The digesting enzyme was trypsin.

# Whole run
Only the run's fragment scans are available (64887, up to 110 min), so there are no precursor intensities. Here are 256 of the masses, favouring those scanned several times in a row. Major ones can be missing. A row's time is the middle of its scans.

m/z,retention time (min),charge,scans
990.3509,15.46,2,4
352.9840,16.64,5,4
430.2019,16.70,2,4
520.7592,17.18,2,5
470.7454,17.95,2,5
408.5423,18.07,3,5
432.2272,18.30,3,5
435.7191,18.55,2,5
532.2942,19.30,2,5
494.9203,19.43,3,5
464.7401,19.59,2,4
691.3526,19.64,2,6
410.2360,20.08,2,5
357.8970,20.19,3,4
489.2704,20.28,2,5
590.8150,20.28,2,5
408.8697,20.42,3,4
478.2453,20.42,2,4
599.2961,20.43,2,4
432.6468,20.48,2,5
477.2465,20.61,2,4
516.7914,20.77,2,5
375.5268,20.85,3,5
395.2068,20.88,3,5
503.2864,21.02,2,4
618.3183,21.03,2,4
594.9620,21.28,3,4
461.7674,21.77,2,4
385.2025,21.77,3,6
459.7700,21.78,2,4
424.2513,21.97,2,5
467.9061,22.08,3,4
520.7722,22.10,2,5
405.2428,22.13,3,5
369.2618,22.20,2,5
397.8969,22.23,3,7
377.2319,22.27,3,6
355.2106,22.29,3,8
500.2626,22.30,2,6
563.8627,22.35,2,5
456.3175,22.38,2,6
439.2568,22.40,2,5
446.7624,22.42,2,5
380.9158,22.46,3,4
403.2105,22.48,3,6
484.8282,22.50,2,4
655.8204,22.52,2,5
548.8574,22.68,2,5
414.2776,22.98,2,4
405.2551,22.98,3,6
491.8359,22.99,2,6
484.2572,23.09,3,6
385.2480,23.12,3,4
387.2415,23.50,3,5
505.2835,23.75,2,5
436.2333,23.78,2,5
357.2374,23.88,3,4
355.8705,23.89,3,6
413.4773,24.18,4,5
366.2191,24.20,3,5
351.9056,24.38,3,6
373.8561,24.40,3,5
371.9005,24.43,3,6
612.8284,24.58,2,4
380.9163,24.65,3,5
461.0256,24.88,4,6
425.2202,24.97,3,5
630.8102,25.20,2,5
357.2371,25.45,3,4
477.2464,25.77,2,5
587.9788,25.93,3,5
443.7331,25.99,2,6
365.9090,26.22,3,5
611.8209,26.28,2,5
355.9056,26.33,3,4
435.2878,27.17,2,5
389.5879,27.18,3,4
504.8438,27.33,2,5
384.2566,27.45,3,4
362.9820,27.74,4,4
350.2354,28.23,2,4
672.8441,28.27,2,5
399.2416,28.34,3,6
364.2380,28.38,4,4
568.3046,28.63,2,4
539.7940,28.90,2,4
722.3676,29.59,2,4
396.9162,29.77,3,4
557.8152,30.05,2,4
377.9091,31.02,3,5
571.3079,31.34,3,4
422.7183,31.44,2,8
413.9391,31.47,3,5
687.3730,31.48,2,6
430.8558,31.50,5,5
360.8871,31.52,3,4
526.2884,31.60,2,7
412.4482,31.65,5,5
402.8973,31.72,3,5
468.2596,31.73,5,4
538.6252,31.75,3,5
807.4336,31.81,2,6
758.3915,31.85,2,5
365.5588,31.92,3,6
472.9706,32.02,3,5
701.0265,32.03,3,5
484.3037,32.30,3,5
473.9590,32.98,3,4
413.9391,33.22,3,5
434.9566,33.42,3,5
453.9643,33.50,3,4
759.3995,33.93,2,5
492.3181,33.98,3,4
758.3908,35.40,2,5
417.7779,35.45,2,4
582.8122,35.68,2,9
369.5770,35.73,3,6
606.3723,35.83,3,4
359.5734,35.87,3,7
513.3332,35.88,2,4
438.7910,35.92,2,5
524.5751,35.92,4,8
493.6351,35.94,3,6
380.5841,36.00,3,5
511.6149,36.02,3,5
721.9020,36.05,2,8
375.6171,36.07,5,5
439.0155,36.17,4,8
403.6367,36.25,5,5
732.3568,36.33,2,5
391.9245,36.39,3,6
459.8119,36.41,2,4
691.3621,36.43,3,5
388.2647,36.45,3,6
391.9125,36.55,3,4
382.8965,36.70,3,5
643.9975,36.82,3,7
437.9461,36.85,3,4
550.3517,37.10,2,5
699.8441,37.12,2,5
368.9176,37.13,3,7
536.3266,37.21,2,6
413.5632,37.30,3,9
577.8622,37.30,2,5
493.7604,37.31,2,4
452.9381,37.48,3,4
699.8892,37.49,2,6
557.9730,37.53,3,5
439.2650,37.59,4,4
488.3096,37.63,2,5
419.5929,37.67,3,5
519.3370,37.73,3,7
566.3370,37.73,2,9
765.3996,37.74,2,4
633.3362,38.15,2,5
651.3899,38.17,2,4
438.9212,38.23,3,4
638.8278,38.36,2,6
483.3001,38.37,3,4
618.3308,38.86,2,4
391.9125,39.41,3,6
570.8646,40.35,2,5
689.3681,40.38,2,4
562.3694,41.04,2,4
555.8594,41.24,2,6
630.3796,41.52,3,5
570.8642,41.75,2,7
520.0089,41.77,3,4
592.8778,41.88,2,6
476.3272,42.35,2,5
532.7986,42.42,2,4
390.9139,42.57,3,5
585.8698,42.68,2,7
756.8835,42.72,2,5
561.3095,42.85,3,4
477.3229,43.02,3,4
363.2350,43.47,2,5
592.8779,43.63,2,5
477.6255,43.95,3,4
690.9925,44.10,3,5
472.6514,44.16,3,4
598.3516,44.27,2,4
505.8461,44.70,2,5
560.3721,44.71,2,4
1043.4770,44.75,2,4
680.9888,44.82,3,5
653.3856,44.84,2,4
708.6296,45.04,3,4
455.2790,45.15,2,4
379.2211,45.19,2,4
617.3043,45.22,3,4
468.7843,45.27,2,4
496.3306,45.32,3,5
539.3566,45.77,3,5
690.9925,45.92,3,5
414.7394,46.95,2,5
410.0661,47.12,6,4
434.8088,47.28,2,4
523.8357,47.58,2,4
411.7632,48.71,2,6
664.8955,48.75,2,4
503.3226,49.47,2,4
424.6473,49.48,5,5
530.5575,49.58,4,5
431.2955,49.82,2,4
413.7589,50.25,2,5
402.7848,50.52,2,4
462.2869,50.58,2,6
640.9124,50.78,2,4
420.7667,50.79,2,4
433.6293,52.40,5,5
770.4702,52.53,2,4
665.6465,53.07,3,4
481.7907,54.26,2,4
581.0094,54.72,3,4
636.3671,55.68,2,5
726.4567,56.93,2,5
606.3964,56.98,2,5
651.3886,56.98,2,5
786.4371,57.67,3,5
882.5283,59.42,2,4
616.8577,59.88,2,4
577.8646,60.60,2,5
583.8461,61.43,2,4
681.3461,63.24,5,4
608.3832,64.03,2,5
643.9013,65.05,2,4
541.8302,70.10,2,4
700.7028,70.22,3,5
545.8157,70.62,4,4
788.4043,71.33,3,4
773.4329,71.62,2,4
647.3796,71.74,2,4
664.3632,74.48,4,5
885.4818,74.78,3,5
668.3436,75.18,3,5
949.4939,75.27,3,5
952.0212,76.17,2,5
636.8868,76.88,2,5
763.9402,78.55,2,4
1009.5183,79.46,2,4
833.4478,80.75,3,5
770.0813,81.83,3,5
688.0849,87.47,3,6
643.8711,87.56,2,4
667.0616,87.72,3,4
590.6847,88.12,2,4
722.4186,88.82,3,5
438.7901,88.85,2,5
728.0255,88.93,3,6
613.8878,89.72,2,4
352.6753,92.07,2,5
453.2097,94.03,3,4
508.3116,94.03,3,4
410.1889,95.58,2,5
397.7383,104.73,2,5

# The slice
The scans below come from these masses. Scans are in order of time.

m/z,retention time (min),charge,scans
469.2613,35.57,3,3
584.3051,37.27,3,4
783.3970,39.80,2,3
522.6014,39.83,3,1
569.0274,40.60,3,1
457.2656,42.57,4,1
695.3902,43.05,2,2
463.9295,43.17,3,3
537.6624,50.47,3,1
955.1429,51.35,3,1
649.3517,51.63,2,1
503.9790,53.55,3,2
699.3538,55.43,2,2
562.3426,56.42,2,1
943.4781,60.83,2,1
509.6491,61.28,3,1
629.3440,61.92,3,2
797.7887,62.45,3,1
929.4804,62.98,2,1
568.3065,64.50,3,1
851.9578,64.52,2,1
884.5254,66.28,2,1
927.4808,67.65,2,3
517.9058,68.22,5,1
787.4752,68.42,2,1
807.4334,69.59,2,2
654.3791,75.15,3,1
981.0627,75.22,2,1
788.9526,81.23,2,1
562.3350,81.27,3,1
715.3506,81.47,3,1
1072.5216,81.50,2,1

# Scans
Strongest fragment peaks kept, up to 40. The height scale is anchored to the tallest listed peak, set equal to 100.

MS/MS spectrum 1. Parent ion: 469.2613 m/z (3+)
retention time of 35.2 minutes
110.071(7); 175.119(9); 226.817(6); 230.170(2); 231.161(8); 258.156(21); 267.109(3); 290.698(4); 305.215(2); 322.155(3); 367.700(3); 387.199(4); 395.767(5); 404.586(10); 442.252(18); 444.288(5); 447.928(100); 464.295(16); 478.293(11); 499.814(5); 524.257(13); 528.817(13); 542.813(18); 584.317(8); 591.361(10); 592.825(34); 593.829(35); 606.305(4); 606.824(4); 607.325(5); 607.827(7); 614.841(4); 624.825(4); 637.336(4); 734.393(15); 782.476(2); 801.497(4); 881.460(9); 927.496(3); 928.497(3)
Explained peaks: y1 +R at 175.119, y2 +M[Oxidation] at 322.155, b1++ +[TMTpro]-R at 231.161, b5++ at 478.293, b6++ +E at 542.813, y2-CH4SO at 258.156, y3-CH4SO at 387.199, y4-CH4SO at 524.257, y5-CH4SO at 637.336, y6-CH4SO at 734.393, y7-CH4SO at 881.460, b2-NH3 at 591.361, b4-NH3 at 801.497, b7-H2O++ at 607.325, prec-CH4SO+++ at 447.928, Imm-H at 110.071, cleaved tag at 305.215, b7-H2O++ iso1 at 607.827
Assignment: [TMTpro]-RFPLHEM[Oxidation]R
How sure: 0.99

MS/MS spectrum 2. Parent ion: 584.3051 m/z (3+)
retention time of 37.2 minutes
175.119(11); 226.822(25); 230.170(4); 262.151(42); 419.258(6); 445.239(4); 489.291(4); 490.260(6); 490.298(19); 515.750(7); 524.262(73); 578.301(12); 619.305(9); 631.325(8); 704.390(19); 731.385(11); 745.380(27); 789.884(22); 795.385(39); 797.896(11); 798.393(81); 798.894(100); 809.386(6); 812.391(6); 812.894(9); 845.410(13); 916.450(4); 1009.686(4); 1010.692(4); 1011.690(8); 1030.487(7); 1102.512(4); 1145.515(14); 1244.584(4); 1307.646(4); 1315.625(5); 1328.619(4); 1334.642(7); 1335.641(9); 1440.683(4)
Explained peaks: y1 +R at 175.119, y2 +S at 262.151, y4 +VE at 490.260, y5 +E at 619.305, y9++ at 524.262, b1 +[TMTpro]-N at 419.258, b2 +A at 490.298, b4 +VD at 704.390, b9++ at 631.325, b11++ +VE at 745.380, y7-NH3 at 845.410, y8-NH3 at 916.450, y9-NH3 at 1030.487, y9-NH3++ at 515.750, y10-NH3 at 1145.515, y11-NH3 at 1244.584, y12-NH3 at 1315.625, prec-H2O+++ at 578.301
Assignment: [TMTpro]-NAVDNASREVESR
How sure: 0.99

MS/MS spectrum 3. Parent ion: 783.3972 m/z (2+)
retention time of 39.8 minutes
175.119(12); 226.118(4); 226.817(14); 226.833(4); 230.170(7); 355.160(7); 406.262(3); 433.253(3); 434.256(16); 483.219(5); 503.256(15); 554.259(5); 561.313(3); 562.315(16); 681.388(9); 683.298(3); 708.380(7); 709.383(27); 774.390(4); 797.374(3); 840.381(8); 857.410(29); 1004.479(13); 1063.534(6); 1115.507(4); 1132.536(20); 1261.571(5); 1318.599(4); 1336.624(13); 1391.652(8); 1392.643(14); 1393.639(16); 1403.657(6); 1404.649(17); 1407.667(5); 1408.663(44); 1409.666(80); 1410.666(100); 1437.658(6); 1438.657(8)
Explained peaks: y1 +R at 175.119, y4 +QAE at 503.256, y7 +PQE at 857.410, y8 +F at 1004.479, y9 +Q at 1132.536, b1 +[TMTpro]-E at 434.256, b2 +Q at 562.315, b3 +F at 709.383, b6 +PQE at 1063.534, y7-NH3 at 840.381, y9-NH3 at 1115.507, a1 at 406.262, a3 at 681.388, prec-H2O++ at 774.390, internal PQE at 355.160, internal PQEQ at 483.219, internal PQEQA at 554.259, internal PQEQAE at 683.298
Assignment: [TMTpro]-EQFPQEQAER
How sure: 0.99

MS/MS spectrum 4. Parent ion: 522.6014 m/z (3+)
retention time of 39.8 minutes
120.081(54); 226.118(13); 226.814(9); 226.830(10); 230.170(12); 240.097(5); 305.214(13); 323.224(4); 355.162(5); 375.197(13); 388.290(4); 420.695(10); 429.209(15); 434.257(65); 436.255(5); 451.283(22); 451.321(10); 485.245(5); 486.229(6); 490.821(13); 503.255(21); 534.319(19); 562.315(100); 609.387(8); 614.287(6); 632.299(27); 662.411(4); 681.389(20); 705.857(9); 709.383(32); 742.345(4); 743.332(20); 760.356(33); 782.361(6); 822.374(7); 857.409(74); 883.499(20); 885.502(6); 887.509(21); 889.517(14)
The same neutral mass as scan 3, at another charge and at about the same time. Recurring here: scan 3's b1, b2, b3, y4 and y7.
Explained peaks: y3 +AER at 375.197, y4 +Q at 503.255, y5 +E at 632.299, y6 +Q at 760.356, y7 +P at 857.409, y7++ at 429.209, b1 +[TMTpro]-E at 434.257, b2 +Q at 562.315, b3 +F at 709.383, y4-H2O at 485.245, y4-NH3 at 486.229, y5-H2O at 614.287, y6-H2O at 742.345, y6-NH3 at 743.332, y7-NH3++ at 420.695, a2 at 534.319, a3 at 681.389, internal PQ at 226.118, internal PQE at 355.162, Imm-F at 120.081, cleaved tag at 305.214
Assignment: [TMTpro]-EQFPQEQAER
How sure: 0.99

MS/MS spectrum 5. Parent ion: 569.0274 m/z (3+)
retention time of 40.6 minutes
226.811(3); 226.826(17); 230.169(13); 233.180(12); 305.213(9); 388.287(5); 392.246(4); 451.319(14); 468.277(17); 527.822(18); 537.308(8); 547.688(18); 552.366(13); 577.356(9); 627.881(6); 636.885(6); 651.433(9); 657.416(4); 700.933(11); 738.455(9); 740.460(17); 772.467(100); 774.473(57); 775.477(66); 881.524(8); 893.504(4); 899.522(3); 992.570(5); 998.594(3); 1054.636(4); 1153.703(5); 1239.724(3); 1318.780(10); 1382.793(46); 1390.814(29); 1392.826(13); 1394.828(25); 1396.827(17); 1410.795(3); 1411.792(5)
Explained peaks: y1 +K[TMTpro] at 451.319, y2 +T at 552.366, y3 +V at 651.433, y5 +TE at 881.524, y6++ +K[TMTpro] at 657.416, b1 +[TMTpro]-S at 392.246, b4 +K[TMTpro]TE at 1054.636, b4++ at 527.822, b5 +V at 1153.703, b5++ at 577.356, b6++ +T at 627.881, cleaved tag at 305.213
Assignment: [TMTpro]-SK[TMTpro]TEVTK[TMTpro]
How sure: 0.90

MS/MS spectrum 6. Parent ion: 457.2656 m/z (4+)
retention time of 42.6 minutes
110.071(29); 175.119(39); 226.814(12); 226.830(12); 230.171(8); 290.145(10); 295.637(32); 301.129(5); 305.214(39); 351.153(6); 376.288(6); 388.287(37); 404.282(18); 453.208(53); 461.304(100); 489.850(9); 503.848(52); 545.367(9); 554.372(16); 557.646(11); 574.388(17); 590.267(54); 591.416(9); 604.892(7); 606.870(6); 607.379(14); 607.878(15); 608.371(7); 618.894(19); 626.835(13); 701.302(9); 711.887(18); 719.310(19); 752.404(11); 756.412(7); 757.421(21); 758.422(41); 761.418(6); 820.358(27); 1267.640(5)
Explained peaks: y1 +R at 175.119, y2 +D at 290.145, y3 +Y at 453.208, y4 +H at 590.267, y4++ at 295.637, y5 +E at 719.310, y6 +T at 820.358, y7++ +K[TMTpro] at 626.835, y9++ +GL at 711.887, b1 +[TMTpro]-V at 404.282, b2 +G at 461.304, b3 +L at 574.388, b4++ +K[TMTpro] at 503.848, b5++ +T at 554.372, b6++ +E at 618.894, y5-H2O at 701.302, y5-H2O++ at 351.153, b5-H2O++ at 545.367, a1 at 376.288, internal HY at 301.129, Imm-H at 110.071, cleaved tag at 305.214
Assignment: [TMTpro]-VGLK[TMTpro]TEHYDR
How sure: 0.99

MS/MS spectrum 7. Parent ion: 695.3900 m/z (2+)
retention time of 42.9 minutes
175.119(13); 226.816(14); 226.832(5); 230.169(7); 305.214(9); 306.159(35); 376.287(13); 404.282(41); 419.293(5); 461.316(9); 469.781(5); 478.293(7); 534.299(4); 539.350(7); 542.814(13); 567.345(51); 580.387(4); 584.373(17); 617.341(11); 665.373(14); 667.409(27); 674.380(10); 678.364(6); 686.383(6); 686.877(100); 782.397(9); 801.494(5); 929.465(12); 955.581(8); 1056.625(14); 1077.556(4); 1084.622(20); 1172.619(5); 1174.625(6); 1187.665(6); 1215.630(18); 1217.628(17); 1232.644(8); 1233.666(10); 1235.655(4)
Against scan 1, this peptide measures about 16.00 Da lighter. The peaks in common include scan 1's b5++, b6++ and y1. Moved by the same mass: scan 1's y2 to 306.159.
Explained peaks: y1 +R at 175.119, y2 +M at 306.159, y6 at 782.397, y7 +F at 929.465, b1 +[TMTpro]-R at 461.316, b5 at 955.581, b5++ at 478.293, b6 +E at 1084.622, b6++ at 542.814, b4-NH3 at 801.494, b5-NH3++ at 469.781, b6-NH3++ at 534.299, a2 at 580.387, a6 at 1056.625, prec-H2O++ at 686.383, prec-NH3++ at 686.877, cleaved tag at 305.214
Assignment: [TMTpro]-RFPLHEMR
How sure: 0.99

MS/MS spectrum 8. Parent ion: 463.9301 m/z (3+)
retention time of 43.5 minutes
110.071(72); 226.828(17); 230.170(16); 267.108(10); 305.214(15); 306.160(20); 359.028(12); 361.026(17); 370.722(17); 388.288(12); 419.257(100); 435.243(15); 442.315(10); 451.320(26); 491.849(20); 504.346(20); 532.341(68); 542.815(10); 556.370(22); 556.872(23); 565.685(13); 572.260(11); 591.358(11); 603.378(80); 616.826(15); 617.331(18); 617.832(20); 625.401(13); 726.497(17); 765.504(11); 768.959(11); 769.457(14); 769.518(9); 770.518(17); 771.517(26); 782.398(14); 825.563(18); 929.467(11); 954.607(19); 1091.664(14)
The same neutral mass as scan 7, at another charge. Recurring here: that scan's b6++, y2, y6 and y7.
Explained peaks: y2 +MR at 306.160, y4 +HE at 572.260, y6 +PL at 782.398, y7 +F at 929.467, b6++ at 542.815, b2-NH3 at 591.358, Imm-H at 110.071, cleaved tag at 305.214
Assignment: [TMTpro]-RFPLHEMR
How sure: 0.99

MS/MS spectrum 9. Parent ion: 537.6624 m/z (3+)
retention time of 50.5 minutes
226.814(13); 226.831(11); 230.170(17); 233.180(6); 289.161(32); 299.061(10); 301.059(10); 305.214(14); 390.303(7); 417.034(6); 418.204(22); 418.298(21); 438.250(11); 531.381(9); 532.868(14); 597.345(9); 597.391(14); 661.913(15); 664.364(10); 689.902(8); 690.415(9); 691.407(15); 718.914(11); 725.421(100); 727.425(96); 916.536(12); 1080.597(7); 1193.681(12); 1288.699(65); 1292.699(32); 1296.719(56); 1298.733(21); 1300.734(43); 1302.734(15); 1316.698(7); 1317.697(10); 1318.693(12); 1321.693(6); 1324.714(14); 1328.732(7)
Explained peaks: y3 +GGR at 289.161, y4 +E at 418.204, y7 +TK[TMTpro]E at 1080.597, y8 +L at 1193.681, y8++ at 597.345, b1 +[TMTpro]-I at 418.298, b2 +L at 531.381, b4++ +TK[TMTpro] at 532.868, b5++ +E at 597.391, b6++ +E at 661.913, a1 at 390.303, cleaved tag at 305.214
Assignment: [TMTpro]-ILTK[TMTpro]EEGGR
How sure: 0.99

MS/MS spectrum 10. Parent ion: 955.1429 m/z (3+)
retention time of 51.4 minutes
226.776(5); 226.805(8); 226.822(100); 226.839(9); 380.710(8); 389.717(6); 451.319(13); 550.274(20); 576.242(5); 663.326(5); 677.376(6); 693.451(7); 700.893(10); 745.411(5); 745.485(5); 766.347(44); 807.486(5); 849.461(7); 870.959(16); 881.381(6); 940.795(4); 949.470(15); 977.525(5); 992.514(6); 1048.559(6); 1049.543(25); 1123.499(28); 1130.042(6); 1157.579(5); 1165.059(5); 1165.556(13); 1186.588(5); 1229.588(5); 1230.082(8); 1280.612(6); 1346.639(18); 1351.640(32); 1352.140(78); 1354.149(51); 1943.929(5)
Explained peaks: y5 at 550.274, y7 +SE at 766.347, y8 +D at 881.381, y10 +IE at 1123.499, y22++ at 1165.059, y23++ +E at 1229.588, b4 at 677.376, b6 +TA at 849.461, b7 +Q at 977.525, b8 +A at 1048.559, b11++ +PVR at 700.893, b14++ +QPD at 870.959, b17++ +IED at 1049.543, b19++ +SE at 1157.579, prec-NH3+++ at 949.470, y22++ iso1 at 1165.556, y23++ iso1 at 1230.082
Assignment: [TMTpro]-TEAATAQAPVRQPDIEDSEGFNGR
How sure: 0.90

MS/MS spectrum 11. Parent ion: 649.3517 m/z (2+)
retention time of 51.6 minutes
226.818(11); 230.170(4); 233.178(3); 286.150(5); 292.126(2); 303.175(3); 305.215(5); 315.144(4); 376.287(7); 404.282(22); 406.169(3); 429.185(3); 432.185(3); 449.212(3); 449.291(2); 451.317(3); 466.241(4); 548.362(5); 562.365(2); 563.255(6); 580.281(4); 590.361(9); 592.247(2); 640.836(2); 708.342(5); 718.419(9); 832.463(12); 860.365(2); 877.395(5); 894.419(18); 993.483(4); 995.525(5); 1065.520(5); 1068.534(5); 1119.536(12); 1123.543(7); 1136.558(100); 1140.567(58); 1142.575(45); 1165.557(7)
Explained peaks: y2 +QR at 303.175, y3 +Y at 466.241, y4 +N at 580.281, y5 +Q at 708.342, y6 +W at 894.419, b1 +[TMTpro]-V at 404.282, b2 +W at 590.361, b3 +Q at 718.419, b4 +N at 832.463, b5 +Y at 995.525, y2-NH3 at 286.150, y3-NH3 at 449.212, y4-NH3 at 563.255, y6-NH3 at 877.395, a1 at 376.287, a2 at 562.365, prec-NH3++ at 640.836, internal QNY at 406.169, internal WQN at 429.185, internal WQNY at 592.247, cleaved tag at 305.215
Assignment: [TMTpro]-VWQNYQR
How sure: 0.99

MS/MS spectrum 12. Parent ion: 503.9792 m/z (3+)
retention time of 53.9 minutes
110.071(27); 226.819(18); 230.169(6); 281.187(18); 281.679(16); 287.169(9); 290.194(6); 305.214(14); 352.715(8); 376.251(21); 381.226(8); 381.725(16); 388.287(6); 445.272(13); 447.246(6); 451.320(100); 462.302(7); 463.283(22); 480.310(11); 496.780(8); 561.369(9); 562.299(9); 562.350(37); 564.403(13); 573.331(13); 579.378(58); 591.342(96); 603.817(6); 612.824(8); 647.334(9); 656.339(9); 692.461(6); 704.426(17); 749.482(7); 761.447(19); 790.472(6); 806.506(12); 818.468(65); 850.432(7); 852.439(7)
Explained peaks: y1 +K[TMTpro] at 451.320, y2 +Q at 579.378, y2++ at 290.194, y3 +L at 692.461, y4 +G at 749.482, y5 +G at 806.506, b1 +[TMTpro]-A at 376.251, b2 +S at 463.283, b3 +Q at 591.342, b4 +L at 704.426, b5 +G at 761.447, b6 +G at 818.468, y2-H2O at 561.369, y2-NH3 at 562.350, y2-NH3++ at 281.679, b2-H2O at 445.272, b3-H2O at 573.331, a6 at 790.472, cleaved tag at 305.214
Assignment: [TMTpro]-ASQLGGLQK[TMTpro]
How sure: 0.99

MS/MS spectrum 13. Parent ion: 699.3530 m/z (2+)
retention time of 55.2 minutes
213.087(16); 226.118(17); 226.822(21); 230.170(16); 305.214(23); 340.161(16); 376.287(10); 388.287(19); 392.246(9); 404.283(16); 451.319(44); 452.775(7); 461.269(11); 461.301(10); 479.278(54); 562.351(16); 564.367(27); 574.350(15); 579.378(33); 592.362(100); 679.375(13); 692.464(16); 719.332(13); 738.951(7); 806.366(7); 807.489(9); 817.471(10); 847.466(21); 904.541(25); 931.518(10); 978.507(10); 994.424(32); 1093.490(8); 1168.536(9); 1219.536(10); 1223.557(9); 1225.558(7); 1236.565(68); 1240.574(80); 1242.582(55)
Explained peaks: y6 at 719.332, y7 +S at 806.366, y9 +GM at 994.424, b1 +[TMTpro]-V at 404.283, b2 +G at 461.301, b4 +MS at 679.375, b6 +PA at 847.466, b7 +M at 978.507, a1 at 376.287, cleaved tag at 305.214
Assignment: [TMTpro]-VGMSPAMMNR
How sure: 0.90

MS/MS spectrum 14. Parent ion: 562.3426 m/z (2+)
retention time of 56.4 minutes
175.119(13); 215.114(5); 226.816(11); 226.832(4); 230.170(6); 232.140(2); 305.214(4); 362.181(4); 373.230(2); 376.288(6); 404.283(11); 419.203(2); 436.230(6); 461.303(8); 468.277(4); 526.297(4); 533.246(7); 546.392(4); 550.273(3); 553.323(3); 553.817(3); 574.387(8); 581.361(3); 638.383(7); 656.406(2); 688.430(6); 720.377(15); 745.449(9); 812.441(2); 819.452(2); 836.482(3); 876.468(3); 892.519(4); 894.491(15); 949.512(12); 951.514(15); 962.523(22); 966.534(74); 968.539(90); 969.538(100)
Explained peaks: y1 +R at 175.119, y6 at 656.406, b1 +[TMTpro]-Y at 468.277, b2 +L at 581.361, b3 +G at 638.383, b5 +PT at 836.482, y5-NH3 at 526.297, cleaved tag at 305.214
Assignment: [TMTpro]-YLGPTIR
How sure: 0.85
Likely co-fragmented peptide: [TMTpro]-VGINGFGR, charge 2, m/z 562.33; its peaks: y2 at 232.140, y4 at 436.230, b2 at 461.303, y5 at 550.273, b3 at 574.387, b4 at 688.430, y7 at 720.377, b5 at 745.449, b6 at 892.519

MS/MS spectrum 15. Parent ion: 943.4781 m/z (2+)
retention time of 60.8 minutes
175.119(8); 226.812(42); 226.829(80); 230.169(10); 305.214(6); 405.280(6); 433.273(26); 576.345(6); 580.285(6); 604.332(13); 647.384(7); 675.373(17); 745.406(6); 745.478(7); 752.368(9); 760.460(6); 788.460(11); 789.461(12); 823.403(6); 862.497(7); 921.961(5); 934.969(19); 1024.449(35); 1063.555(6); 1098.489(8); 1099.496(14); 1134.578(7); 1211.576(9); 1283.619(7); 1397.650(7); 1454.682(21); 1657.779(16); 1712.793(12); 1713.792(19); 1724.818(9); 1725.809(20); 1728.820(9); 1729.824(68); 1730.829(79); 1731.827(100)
Explained peaks: y1 +R at 175.119, y6 at 580.285, y8 +TA at 752.368, y9 +A at 823.403, y11 +GW[Dioxidation] at 1098.489, y12 +L at 1211.576, b1 +[TMTpro]-Q at 433.273, b3 +GN at 604.332, b4 +A at 675.373, b5 +L at 788.460, b7 +GW[Dioxidation] at 1063.555, b8 +A at 1134.578, y10-NH3 at 1024.449, a1 at 405.280, a3 at 576.345, a5 at 760.460, prec-NH3++ at 934.969, cleaved tag at 305.214
Assignment: [TMTpro]-QGNALGW[Dioxidation]ATAGGSGFR
How sure: 0.90

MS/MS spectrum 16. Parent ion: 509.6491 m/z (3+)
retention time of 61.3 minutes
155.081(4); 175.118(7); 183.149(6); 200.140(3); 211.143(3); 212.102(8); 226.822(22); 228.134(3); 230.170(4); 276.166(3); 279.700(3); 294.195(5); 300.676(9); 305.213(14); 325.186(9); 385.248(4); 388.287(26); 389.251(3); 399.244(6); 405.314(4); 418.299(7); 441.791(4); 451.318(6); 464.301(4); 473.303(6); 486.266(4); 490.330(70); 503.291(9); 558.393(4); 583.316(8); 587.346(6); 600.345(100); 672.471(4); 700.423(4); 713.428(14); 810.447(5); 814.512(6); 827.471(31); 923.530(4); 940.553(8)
Explained peaks: y1 +R at 175.118, y2 +T at 276.166, y3 +L at 389.251, y4 +N at 503.291, y5 +P at 600.345, y5++ at 300.676, y6 +L at 713.428, y7 +N at 827.471, y8 +L at 940.553, b2 +[TMTpro]-KG at 490.330, b3++ +P at 294.195, b5 +LN at 814.512, b6++ +L at 464.301, y4-NH3 at 486.266, y5-NH3 at 583.316, y7-NH3 at 810.447, y8-NH3 at 923.530, b2-NH3 at 473.303, b5-NH3++ at 399.244, a1 at 405.314, internal GP at 155.081, internal PL-CO at 183.149, internal LN-CO at 200.140, internal PL at 211.143, internal PN at 212.102, internal LN at 228.134, internal PLN at 325.186, cleaved tag at 305.213
Assignment: [TMTpro]-KGPLNLPNLTR
How sure: 0.65
Alternatives: K[TMTpro]GPLNLPNLTR, 0.30

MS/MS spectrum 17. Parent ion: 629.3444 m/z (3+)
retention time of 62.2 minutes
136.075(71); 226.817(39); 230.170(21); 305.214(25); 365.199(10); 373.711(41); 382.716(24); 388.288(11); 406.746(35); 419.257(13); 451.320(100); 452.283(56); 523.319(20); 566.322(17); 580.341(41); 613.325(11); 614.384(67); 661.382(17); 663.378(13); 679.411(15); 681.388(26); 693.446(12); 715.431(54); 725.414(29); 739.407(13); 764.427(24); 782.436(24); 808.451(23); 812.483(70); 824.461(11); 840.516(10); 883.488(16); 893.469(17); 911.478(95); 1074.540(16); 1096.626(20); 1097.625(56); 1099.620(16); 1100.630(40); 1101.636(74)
Explained peaks: y1 +K[TMTpro] at 451.320, y2 +Y at 614.384, y3 +T at 715.431, y4 +P at 812.483, y4++ at 406.746, b1 +[TMTpro]-F at 452.283, b2 +Q at 580.341, b3 +T at 681.388, b4 +T at 782.436, b5 +E at 911.478, b6 +Y at 1074.540, b3-H2O at 663.378, b4-H2O at 764.427, b5-H2O at 893.469, a5 at 883.488, Imm-Y at 136.075, cleaved tag at 305.214
Assignment: [TMTpro]-FQTTEYPTYK[TMTpro]
How sure: 0.99

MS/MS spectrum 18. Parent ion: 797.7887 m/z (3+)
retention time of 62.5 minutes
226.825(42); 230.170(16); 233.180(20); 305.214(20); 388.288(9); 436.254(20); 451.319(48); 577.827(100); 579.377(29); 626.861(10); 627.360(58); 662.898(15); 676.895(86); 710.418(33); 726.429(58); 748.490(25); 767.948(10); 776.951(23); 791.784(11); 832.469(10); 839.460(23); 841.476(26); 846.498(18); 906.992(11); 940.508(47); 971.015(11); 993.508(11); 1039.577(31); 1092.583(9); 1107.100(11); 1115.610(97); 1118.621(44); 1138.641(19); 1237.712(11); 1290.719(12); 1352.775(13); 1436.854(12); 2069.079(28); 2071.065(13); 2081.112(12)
Explained peaks: y1 +K[TMTpro] at 451.319, y2 +Q at 579.377, y3 +M at 710.418, y4 +E at 839.460, y5 +T at 940.508, y6 +V at 1039.577, y7 +V at 1138.641, y8 +V at 1237.712, b1 +[TMTpro]-M at 436.254, b5++ at 577.827, b6++ +V at 627.360, b7 +V at 1352.775, b7++ at 676.895, b8++ +V at 726.429, b9++ +T at 776.951, b10++ +E at 841.476, b11++ +M at 906.992, b12++ +Q at 971.015, b9-H2O++ at 767.948, b10-H2O++ at 832.469, prec-H2O+++ at 791.784, cleaved tag at 305.214
Assignment: [TMTpro]-MGNK[TMTpro]DVVVTEMQK[TMTpro]
How sure: 0.99

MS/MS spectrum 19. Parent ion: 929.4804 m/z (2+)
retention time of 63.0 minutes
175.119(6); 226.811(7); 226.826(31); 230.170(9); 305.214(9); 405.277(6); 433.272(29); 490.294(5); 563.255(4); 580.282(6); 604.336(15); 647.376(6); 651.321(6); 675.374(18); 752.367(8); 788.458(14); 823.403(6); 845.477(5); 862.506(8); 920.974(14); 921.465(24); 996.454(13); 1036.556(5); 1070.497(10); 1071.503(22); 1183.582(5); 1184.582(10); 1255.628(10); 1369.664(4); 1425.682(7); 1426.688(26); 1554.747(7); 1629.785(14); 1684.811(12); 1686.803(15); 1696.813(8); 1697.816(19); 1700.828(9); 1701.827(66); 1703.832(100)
Relative to scan 15, the neutral mass is about 28.00 Da lighter. Shared peaks include scan 15's b1, b3, b4, b5, y1, y6, y8 and y9. Shifted by that mass: scan 15's y11 to 1070.497, y12 to 1183.582.
Explained peaks: y1 +R at 175.119, y6 at 580.282, y7 +A at 651.321, y8 +T at 752.367, y9 +A at 823.403, y11 +GW[Trp->Kynurenin] at 1070.497, y12 +L at 1183.582, y15 +GNA at 1425.682, b1 +[TMTpro]-Q at 433.272, b2 +G at 490.294, b3 +N at 604.336, b4 +A at 675.374, b5 +L at 788.458, b6 +G at 845.477, y6-NH3 at 563.255, y10-NH3 at 996.454, a1 at 405.277, a4 at 647.376, cleaved tag at 305.214
Assignment: [TMTpro]-QGNALGW[Trp->Kynurenin]ATAGGSGFR
How sure: 0.90

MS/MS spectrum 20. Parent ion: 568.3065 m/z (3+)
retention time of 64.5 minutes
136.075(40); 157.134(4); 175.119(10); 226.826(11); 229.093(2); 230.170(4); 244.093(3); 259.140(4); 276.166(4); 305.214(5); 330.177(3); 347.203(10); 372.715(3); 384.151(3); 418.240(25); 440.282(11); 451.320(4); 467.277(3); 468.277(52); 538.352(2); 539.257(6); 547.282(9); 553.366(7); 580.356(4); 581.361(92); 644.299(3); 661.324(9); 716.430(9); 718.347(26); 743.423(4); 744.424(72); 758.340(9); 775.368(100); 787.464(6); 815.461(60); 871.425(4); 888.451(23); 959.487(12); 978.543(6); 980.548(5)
Explained peaks: y1 +R at 175.119, y2 +T at 276.166, y3 +A at 347.203, y4 +A at 418.240, y5 +E at 547.282, y6 +N at 661.324, y7 +G at 718.347, y8 +G at 775.368, y9 +L at 888.451, y10 +A at 959.487, b1 +[TMTpro]-Y at 468.277, b2 +I at 581.361, b3 +Y at 744.424, b4 +A at 815.461, y2-NH3 at 259.140, y3-NH3 at 330.177, y6-NH3 at 644.299, y8-NH3 at 758.340, y9-NH3 at 871.425, a1 at 440.282, a2 at 553.366, a3 at 716.430, a4 at 787.464, internal GGN at 229.093, internal NE at 244.093, Imm-Y at 136.075, cleaved tag at 305.214
Assignment: [TMTpro]-YIYALGGNEAATR
How sure: 0.99

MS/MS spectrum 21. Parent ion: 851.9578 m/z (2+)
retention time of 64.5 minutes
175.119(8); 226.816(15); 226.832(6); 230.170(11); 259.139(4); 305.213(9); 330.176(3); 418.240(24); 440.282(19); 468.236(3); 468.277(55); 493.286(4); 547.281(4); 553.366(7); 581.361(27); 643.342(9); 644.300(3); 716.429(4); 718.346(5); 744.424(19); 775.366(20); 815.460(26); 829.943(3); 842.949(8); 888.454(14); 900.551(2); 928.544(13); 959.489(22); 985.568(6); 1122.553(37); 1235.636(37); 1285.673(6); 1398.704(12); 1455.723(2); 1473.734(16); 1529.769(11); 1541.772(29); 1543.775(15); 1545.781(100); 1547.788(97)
The same neutral mass as scan 20, in a different charge state and at about the same time. Shared peaks include that scan's b4, y1, y4, y5, y7, y8, y9 and y10.
Explained peaks: y1 +R at 175.119, y4 +AAT at 418.240, y5 +E at 547.281, y7 +GN at 718.346, y8 +G at 775.366, y9 +L at 888.454, y10 +A at 959.489, y11 +Y at 1122.553, y12 +I at 1235.636, b1 +[TMTpro]-Y at 468.277, b2 +I at 581.361, b3 +Y at 744.424, b4 +A at 815.460, b5 +L at 928.544, b6 +G at 985.568, b9 +GNE at 1285.673, y2-NH3 at 259.139, y3-NH3 at 330.176, y6-NH3 at 644.300, a1 at 440.282, a2 at 553.366, a3 at 716.429, a5 at 900.551, prec-H2O++ at 842.949, cleaved tag at 305.213
Assignment: [TMTpro]-YIYALGGNEAATR
How sure: 0.99

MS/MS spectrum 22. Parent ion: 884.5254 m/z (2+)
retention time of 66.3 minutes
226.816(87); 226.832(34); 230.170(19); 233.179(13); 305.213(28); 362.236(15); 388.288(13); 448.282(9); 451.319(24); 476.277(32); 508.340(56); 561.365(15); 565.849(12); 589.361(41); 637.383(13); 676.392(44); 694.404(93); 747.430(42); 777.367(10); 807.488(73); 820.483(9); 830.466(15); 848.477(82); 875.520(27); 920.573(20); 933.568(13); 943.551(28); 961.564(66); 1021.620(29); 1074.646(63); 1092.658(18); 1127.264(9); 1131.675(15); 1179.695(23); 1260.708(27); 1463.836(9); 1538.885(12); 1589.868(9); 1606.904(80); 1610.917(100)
Explained peaks: y1 +K[TMTpro] at 451.319, y2 +G at 508.340, y3 +E at 637.383, y4 +G at 694.404, y5 +I at 807.488, y6 +I at 920.573, y7 +T at 1021.620, y8 +A at 1092.658, y9 +S at 1179.695, b1 +[TMTpro]-G at 362.236, b2 +N at 476.277, b3 +L at 589.361, b4 +S at 676.392, b5 +A at 747.430, b6 +T at 848.477, b7 +I at 961.564, b8 +I at 1074.646, b9 +G at 1131.675, b10 +E at 1260.708, b6-H2O at 830.466, b7-H2O at 943.551, a2 at 448.282, a3 at 561.365, a6 at 820.483, a7 at 933.568, prec-H2O++ at 875.520, cleaved tag at 305.213
Assignment: [TMTpro]-GNLSATIIGEGK[TMTpro]
How sure: 0.99

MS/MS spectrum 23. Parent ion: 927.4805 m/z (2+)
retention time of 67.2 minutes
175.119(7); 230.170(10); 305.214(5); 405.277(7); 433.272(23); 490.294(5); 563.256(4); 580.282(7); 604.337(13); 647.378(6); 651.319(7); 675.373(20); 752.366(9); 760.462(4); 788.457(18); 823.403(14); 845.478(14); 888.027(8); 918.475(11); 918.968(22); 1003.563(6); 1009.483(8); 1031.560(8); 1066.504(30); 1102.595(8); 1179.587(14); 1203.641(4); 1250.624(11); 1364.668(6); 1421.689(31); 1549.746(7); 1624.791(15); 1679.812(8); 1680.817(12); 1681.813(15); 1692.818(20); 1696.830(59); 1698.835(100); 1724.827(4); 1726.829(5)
Compared with scan 19, this peptide measures about 4.00 Da lighter. Shared peaks include scan 19's b4, b5, b6, y1, y6, y7, y8 and y9. Shifted by that mass: that scan's y11 to 1066.504, y12 to 1179.587, y15 to 1421.689.
Explained peaks: y1 +R at 175.119, y6 at 580.282, y7 +A at 651.319, y8 +T at 752.366, y9 +A at 823.403, y10 +W at 1009.483, y11 +G at 1066.504, y12 +L at 1179.587, y13 +A at 1250.624, y14 +N at 1364.668, y15 +G at 1421.689, b1 +[TMTpro]-Q at 433.272, b2 +G at 490.294, b3 +N at 604.337, b4 +A at 675.373, b5 +L at 788.457, b6 +G at 845.478, b7 +W at 1031.560, b8 +A at 1102.595, b9 +T at 1203.641, y6-NH3 at 563.256, a1 at 405.277, a4 at 647.378, a5 at 760.462, a7 at 1003.563, prec-H2O++ at 918.475, prec-NH3++ at 918.968, cleaved tag at 305.214
Assignment: [TMTpro]-QGNALGWATAGGSGFR
How sure: 0.99

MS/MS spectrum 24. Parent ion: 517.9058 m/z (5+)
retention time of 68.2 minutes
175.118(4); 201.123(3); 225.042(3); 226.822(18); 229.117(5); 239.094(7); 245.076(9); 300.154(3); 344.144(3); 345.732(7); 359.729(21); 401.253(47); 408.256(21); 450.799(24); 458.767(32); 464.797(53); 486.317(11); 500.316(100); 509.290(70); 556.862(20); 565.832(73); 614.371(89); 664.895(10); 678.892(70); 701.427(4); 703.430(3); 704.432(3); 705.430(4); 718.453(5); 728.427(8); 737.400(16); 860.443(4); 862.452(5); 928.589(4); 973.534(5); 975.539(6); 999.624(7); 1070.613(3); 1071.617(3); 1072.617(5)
Explained peaks: y1 +R at 175.118, y4++ +GHK[TMTpro] at 401.253, y5++ +D at 458.767, y6++ +T at 509.290, y7++ +I at 565.832, y10++ +DEV at 737.400, b4 at 718.453, b4++ at 359.729, b5++ +P at 408.256, b6 +I at 928.589, b6++ at 464.797, b7 +A at 999.624, b7++ at 500.316, b8++ +L at 556.862, b9++ +D at 614.371, b10++ +E at 678.892, b11++ +V at 728.427, b4-NH3 at 701.427, internal SL at 201.123, internal LD at 229.117, internal DE at 245.076, internal ALD at 300.154, internal DEV at 344.144
Assignment: [TMTpro]-RGSLPIALDEVITDGHK[TMTpro]R
How sure: 0.99

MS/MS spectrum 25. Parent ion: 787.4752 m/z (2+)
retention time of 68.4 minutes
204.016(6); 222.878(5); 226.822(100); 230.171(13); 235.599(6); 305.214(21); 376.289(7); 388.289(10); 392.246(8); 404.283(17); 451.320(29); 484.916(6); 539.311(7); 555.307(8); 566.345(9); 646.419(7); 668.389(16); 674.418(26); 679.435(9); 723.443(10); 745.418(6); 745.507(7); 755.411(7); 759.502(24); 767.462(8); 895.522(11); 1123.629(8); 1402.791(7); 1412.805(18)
Explained peaks: y1 +K[TMTpro] at 451.320, y2 +D at 566.345, y3 +I at 679.435, b1 +[TMTpro]-S at 392.246, b2 +Y at 555.307, b3 +L at 668.389, b4 +V at 767.462, b5 +Q at 895.522, b7 +ID at 1123.629, cleaved tag at 305.214
Assignment: [TMTpro]-SYLVQIDK[TMTpro]
How sure: 0.99

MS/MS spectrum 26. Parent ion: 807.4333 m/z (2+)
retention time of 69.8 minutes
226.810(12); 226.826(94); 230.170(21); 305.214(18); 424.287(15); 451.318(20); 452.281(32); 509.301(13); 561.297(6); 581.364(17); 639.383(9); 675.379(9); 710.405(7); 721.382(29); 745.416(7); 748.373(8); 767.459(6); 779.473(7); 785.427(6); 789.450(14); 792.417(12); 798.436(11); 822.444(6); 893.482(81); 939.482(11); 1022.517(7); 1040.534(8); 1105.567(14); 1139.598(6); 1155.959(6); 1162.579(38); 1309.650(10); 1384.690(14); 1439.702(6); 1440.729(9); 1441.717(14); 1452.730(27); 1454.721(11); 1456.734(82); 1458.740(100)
Explained peaks: y6 at 675.379, y7 +F at 822.444, y8 +A at 893.482, y10 +PD at 1105.567, y11 +G at 1162.579, b1 +[TMTpro]-F at 452.281, b2 +G at 509.301, b4 +PD at 721.382, b5 +A at 792.417, b6 +F at 939.482, b7 +T at 1040.534, b8 +V at 1139.598, b7-H2O at 1022.517, a1 at 424.287, cleaved tag at 305.214
Assignment: [TMTpro]-FGPDAFTVQATR
How sure: 0.99

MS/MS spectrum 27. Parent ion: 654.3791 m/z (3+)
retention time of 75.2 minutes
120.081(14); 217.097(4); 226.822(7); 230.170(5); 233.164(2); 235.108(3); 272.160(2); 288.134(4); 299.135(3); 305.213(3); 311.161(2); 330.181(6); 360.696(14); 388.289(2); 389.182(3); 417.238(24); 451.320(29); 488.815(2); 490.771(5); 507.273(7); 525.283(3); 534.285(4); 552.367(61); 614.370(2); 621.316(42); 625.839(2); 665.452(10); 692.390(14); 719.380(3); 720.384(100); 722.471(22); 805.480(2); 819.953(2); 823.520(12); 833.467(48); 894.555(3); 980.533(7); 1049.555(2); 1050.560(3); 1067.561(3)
Explained peaks: y1 +K[TMTpro] at 451.320, y2 +T at 552.367, y3 +I at 665.452, y4 +G at 722.471, y5 +T at 823.520, y6 +A at 894.555, b2 +[TMTpro]-SD at 507.273, b3 +N at 621.316, b4 +V at 720.384, b5 +I at 833.467, b6 +F at 980.533, b7 +S at 1067.561, b7-H2O at 1049.555, a4 at 692.390, internal FS-H2O at 217.097, internal FS at 235.108, internal TGI at 272.160, Imm-F at 120.081, cleaved tag at 305.213, b7-H2O iso1 at 1050.560
Assignment: [TMTpro]-SDNVIFSATGITK[TMTpro]
How sure: 0.99

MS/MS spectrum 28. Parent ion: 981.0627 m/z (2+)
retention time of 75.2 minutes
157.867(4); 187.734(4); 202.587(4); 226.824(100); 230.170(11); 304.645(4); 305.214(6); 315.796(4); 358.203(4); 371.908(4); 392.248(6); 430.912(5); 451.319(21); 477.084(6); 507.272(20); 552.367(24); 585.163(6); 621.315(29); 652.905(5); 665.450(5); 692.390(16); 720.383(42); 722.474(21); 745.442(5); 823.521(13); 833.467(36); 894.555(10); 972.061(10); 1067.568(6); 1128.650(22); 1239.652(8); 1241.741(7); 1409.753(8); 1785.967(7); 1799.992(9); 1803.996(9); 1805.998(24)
Same neutral mass as scan 27, in a different charge state and at about the same time. Shared peaks include that scan's b5, b7, y1, y2, y3, y4, y5 and y6.
Explained peaks: y1 +K[TMTpro] at 451.319, y2 +T at 552.367, y3 +I at 665.450, y4 +G at 722.474, y5 +T at 823.521, y6 +A at 894.555, y8 +FS at 1128.650, y9 +I at 1241.741, b1 +[TMTpro]-S at 392.248, b2 +D at 507.272, b3 +N at 621.315, b4 +V at 720.383, b5 +I at 833.467, b7 +FS at 1067.568, b9 +AT at 1239.652, b11 +GI at 1409.753, a4 at 692.390, prec-H2O++ at 972.061, cleaved tag at 305.214
Assignment: [TMTpro]-SDNVIFSATGITK[TMTpro]
How sure: 0.99

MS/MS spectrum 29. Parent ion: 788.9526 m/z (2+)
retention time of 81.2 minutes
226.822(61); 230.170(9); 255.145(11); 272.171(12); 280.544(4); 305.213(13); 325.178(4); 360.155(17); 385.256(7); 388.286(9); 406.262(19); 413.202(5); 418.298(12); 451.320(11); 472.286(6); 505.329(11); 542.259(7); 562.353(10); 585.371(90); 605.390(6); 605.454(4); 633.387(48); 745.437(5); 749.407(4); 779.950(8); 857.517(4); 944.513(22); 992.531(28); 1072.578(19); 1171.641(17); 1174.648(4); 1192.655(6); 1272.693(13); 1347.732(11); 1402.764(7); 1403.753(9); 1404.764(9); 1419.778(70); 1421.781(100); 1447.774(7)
Explained peaks: y2 +PR at 272.171, y3 +L at 385.256, y4 +S at 472.286, y5 +L at 585.371, y8 +PFD at 944.513, y10 +GA at 1072.578, y11 +V at 1171.641, b1 +[TMTpro]-T at 406.262, b2 +V at 505.329, b3 +G at 562.353, b4 +A at 633.387, b7 +PFD at 992.531, b9 +LS at 1192.655, y2-NH3 at 255.145, b9-H2O at 1174.648, a4 at 605.390, prec-H2O++ at 779.950, internal PFD at 360.155, cleaved tag at 305.213
Assignment: [TMTpro]-TVGAPFDLSLPR
How sure: 0.99

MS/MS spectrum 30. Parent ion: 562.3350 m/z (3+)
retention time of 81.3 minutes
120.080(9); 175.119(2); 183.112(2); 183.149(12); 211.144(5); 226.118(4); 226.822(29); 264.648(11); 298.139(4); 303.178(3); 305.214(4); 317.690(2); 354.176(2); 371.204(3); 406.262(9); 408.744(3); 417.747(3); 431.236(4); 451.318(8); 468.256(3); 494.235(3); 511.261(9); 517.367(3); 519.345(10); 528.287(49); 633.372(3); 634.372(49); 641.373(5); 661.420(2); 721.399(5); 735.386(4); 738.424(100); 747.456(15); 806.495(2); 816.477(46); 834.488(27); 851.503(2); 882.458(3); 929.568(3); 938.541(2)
Explained peaks: y1 +R at 175.119, y3 +GA at 303.178, y4 +Q at 431.236, y5 +P at 528.287, y5++ at 264.648, y6 +L at 641.373, y7 +P at 738.424, y8 +I at 851.503, y9 +S at 938.541, b1 +[TMTpro]-T at 406.262, b2 +L at 519.345, b3 +D at 634.372, b4 +L at 747.456, b5 +S at 834.488, y5-NH3 at 511.261, y7-NH3 at 721.399, y8-NH3++ at 417.747, b5-H2O at 816.477, b6-H2O at 929.568, a5 at 806.495, internal IP-CO at 183.149, internal IP at 211.144, internal PQ at 226.118, internal PQGA at 354.176, cleaved tag at 305.214
Assignment: [TMTpro]-TLDLSIPLPQGAR
How sure: 0.99

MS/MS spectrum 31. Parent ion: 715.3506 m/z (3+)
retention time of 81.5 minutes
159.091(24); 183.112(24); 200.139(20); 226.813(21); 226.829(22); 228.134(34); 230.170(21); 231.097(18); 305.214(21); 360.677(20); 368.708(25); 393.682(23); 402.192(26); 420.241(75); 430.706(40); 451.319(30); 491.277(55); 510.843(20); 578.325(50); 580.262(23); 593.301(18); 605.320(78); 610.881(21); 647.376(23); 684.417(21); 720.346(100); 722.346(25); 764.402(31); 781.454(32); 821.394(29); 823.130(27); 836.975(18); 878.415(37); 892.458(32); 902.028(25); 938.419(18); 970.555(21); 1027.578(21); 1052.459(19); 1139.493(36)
Explained peaks: y5 at 593.301, y6 +E at 722.346, y8 +SE at 938.419, y9 +N at 1052.459, y10 +S at 1139.493, b2 +[TMTpro]-SW at 578.325, b3 +W at 764.402, b4 +Q at 892.458, Imm-W at 159.091, cleaved tag at 305.214
Assignment: [TMTpro]-SWWQLSNSEESSPFR
How sure: 0.99
Likely co-fragmented peptide: [TMTpro]-DANDTGSTEVQVALLTAQINHLQGHFAEHK[TMTpro]K[TMTpro], charge 6, m/z 715.06; its peaks: y1 at 451.319, b2 at 491.277, b3 at 605.320, b4 at 720.346, b5 at 821.394, b6 at 878.415

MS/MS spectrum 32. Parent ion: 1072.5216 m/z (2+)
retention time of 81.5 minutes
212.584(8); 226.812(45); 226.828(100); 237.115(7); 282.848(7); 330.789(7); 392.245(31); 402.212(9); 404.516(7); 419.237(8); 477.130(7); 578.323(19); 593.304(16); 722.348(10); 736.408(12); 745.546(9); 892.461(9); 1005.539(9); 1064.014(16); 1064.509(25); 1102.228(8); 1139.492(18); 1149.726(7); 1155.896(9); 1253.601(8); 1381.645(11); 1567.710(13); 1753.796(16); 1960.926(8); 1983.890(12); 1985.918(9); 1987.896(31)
The same neutral mass as scan 31, at another charge and at about the same time. Recurring here: scan 31's b2, b4, y5, y6 and y10.
Explained peaks: y3 +PFR at 419.237, y5 +SS at 593.304, y6 +E at 722.348, y10 at 1139.492, b1 +[TMTpro]-S at 392.245, b2 +W at 578.323, b4 +WQ at 892.461, b5 +L at 1005.539, y3-NH3 at 402.212, a3 at 736.408, prec-NH3++ at 1064.014, prec-NH3++ iso1 at 1064.509
Assignment: [TMTpro]-SWWQLSNSEESSPFR
How sure: 0.99

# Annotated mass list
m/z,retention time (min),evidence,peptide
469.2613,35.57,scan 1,[TMTpro]-RFPLHEM[Oxidation]R
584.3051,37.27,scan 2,[TMTpro]-NAVDNASREVESR
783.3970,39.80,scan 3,[TMTpro]-EQFPQEQAER
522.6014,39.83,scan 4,[TMTpro]-EQFPQEQAER
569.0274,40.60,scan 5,[TMTpro]-SK[TMTpro]TEVTK[TMTpro]
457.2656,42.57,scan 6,[TMTpro]-VGLK[TMTpro]TEHYDR
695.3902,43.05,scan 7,[TMTpro]-RFPLHEMR
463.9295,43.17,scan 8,[TMTpro]-RFPLHEMR
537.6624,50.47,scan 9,[TMTpro]-ILTK[TMTpro]EEGGR
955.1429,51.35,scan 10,[TMTpro]-TEAATAQAPVRQPDIEDSEGFNGR
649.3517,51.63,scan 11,[TMTpro]-VWQNYQR
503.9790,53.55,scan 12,[TMTpro]-ASQLGGLQK[TMTpro]
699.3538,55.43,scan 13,[TMTpro]-VGMSPAMMNR
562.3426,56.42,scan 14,[TMTpro]-YLGPTIR
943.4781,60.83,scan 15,[TMTpro]-QGNALGW[Dioxidation]ATAGGSGFR
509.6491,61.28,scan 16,[TMTpro]-KGPLNLPNLTR (site uncertain)
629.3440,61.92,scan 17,[TMTpro]-FQTTEYPTYK[TMTpro]
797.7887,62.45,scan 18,[TMTpro]-MGNK[TMTpro]DVVVTEMQK[TMTpro]
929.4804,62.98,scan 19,[TMTpro]-QGNALGW[Trp->Kynurenin]ATAGGSGFR
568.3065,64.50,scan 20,[TMTpro]-YIYALGGNEAATR
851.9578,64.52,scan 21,[TMTpro]-YIYALGGNEAATR
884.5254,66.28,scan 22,[TMTpro]-GNLSATIIGEGK[TMTpro]
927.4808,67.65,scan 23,[TMTpro]-QGNALGWATAGGSGFR
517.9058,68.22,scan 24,[TMTpro]-RGSLPIALDEVITDGHK[TMTpro]R
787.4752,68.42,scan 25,[TMTpro]-SYLVQIDK[TMTpro]
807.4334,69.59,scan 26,[TMTpro]-FGPDAFTVQATR
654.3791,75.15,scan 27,[TMTpro]-SDNVIFSATGITK[TMTpro]
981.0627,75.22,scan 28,[TMTpro]-SDNVIFSATGITK[TMTpro]
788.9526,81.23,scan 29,[TMTpro]-TVGAPFDLSLPR
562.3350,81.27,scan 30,[TMTpro]-TLDLSIPLPQGAR
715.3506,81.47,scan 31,[TMTpro]-SWWQLSNSEESSPFR
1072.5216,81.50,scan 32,[TMTpro]-SWWQLSNSEESSPFR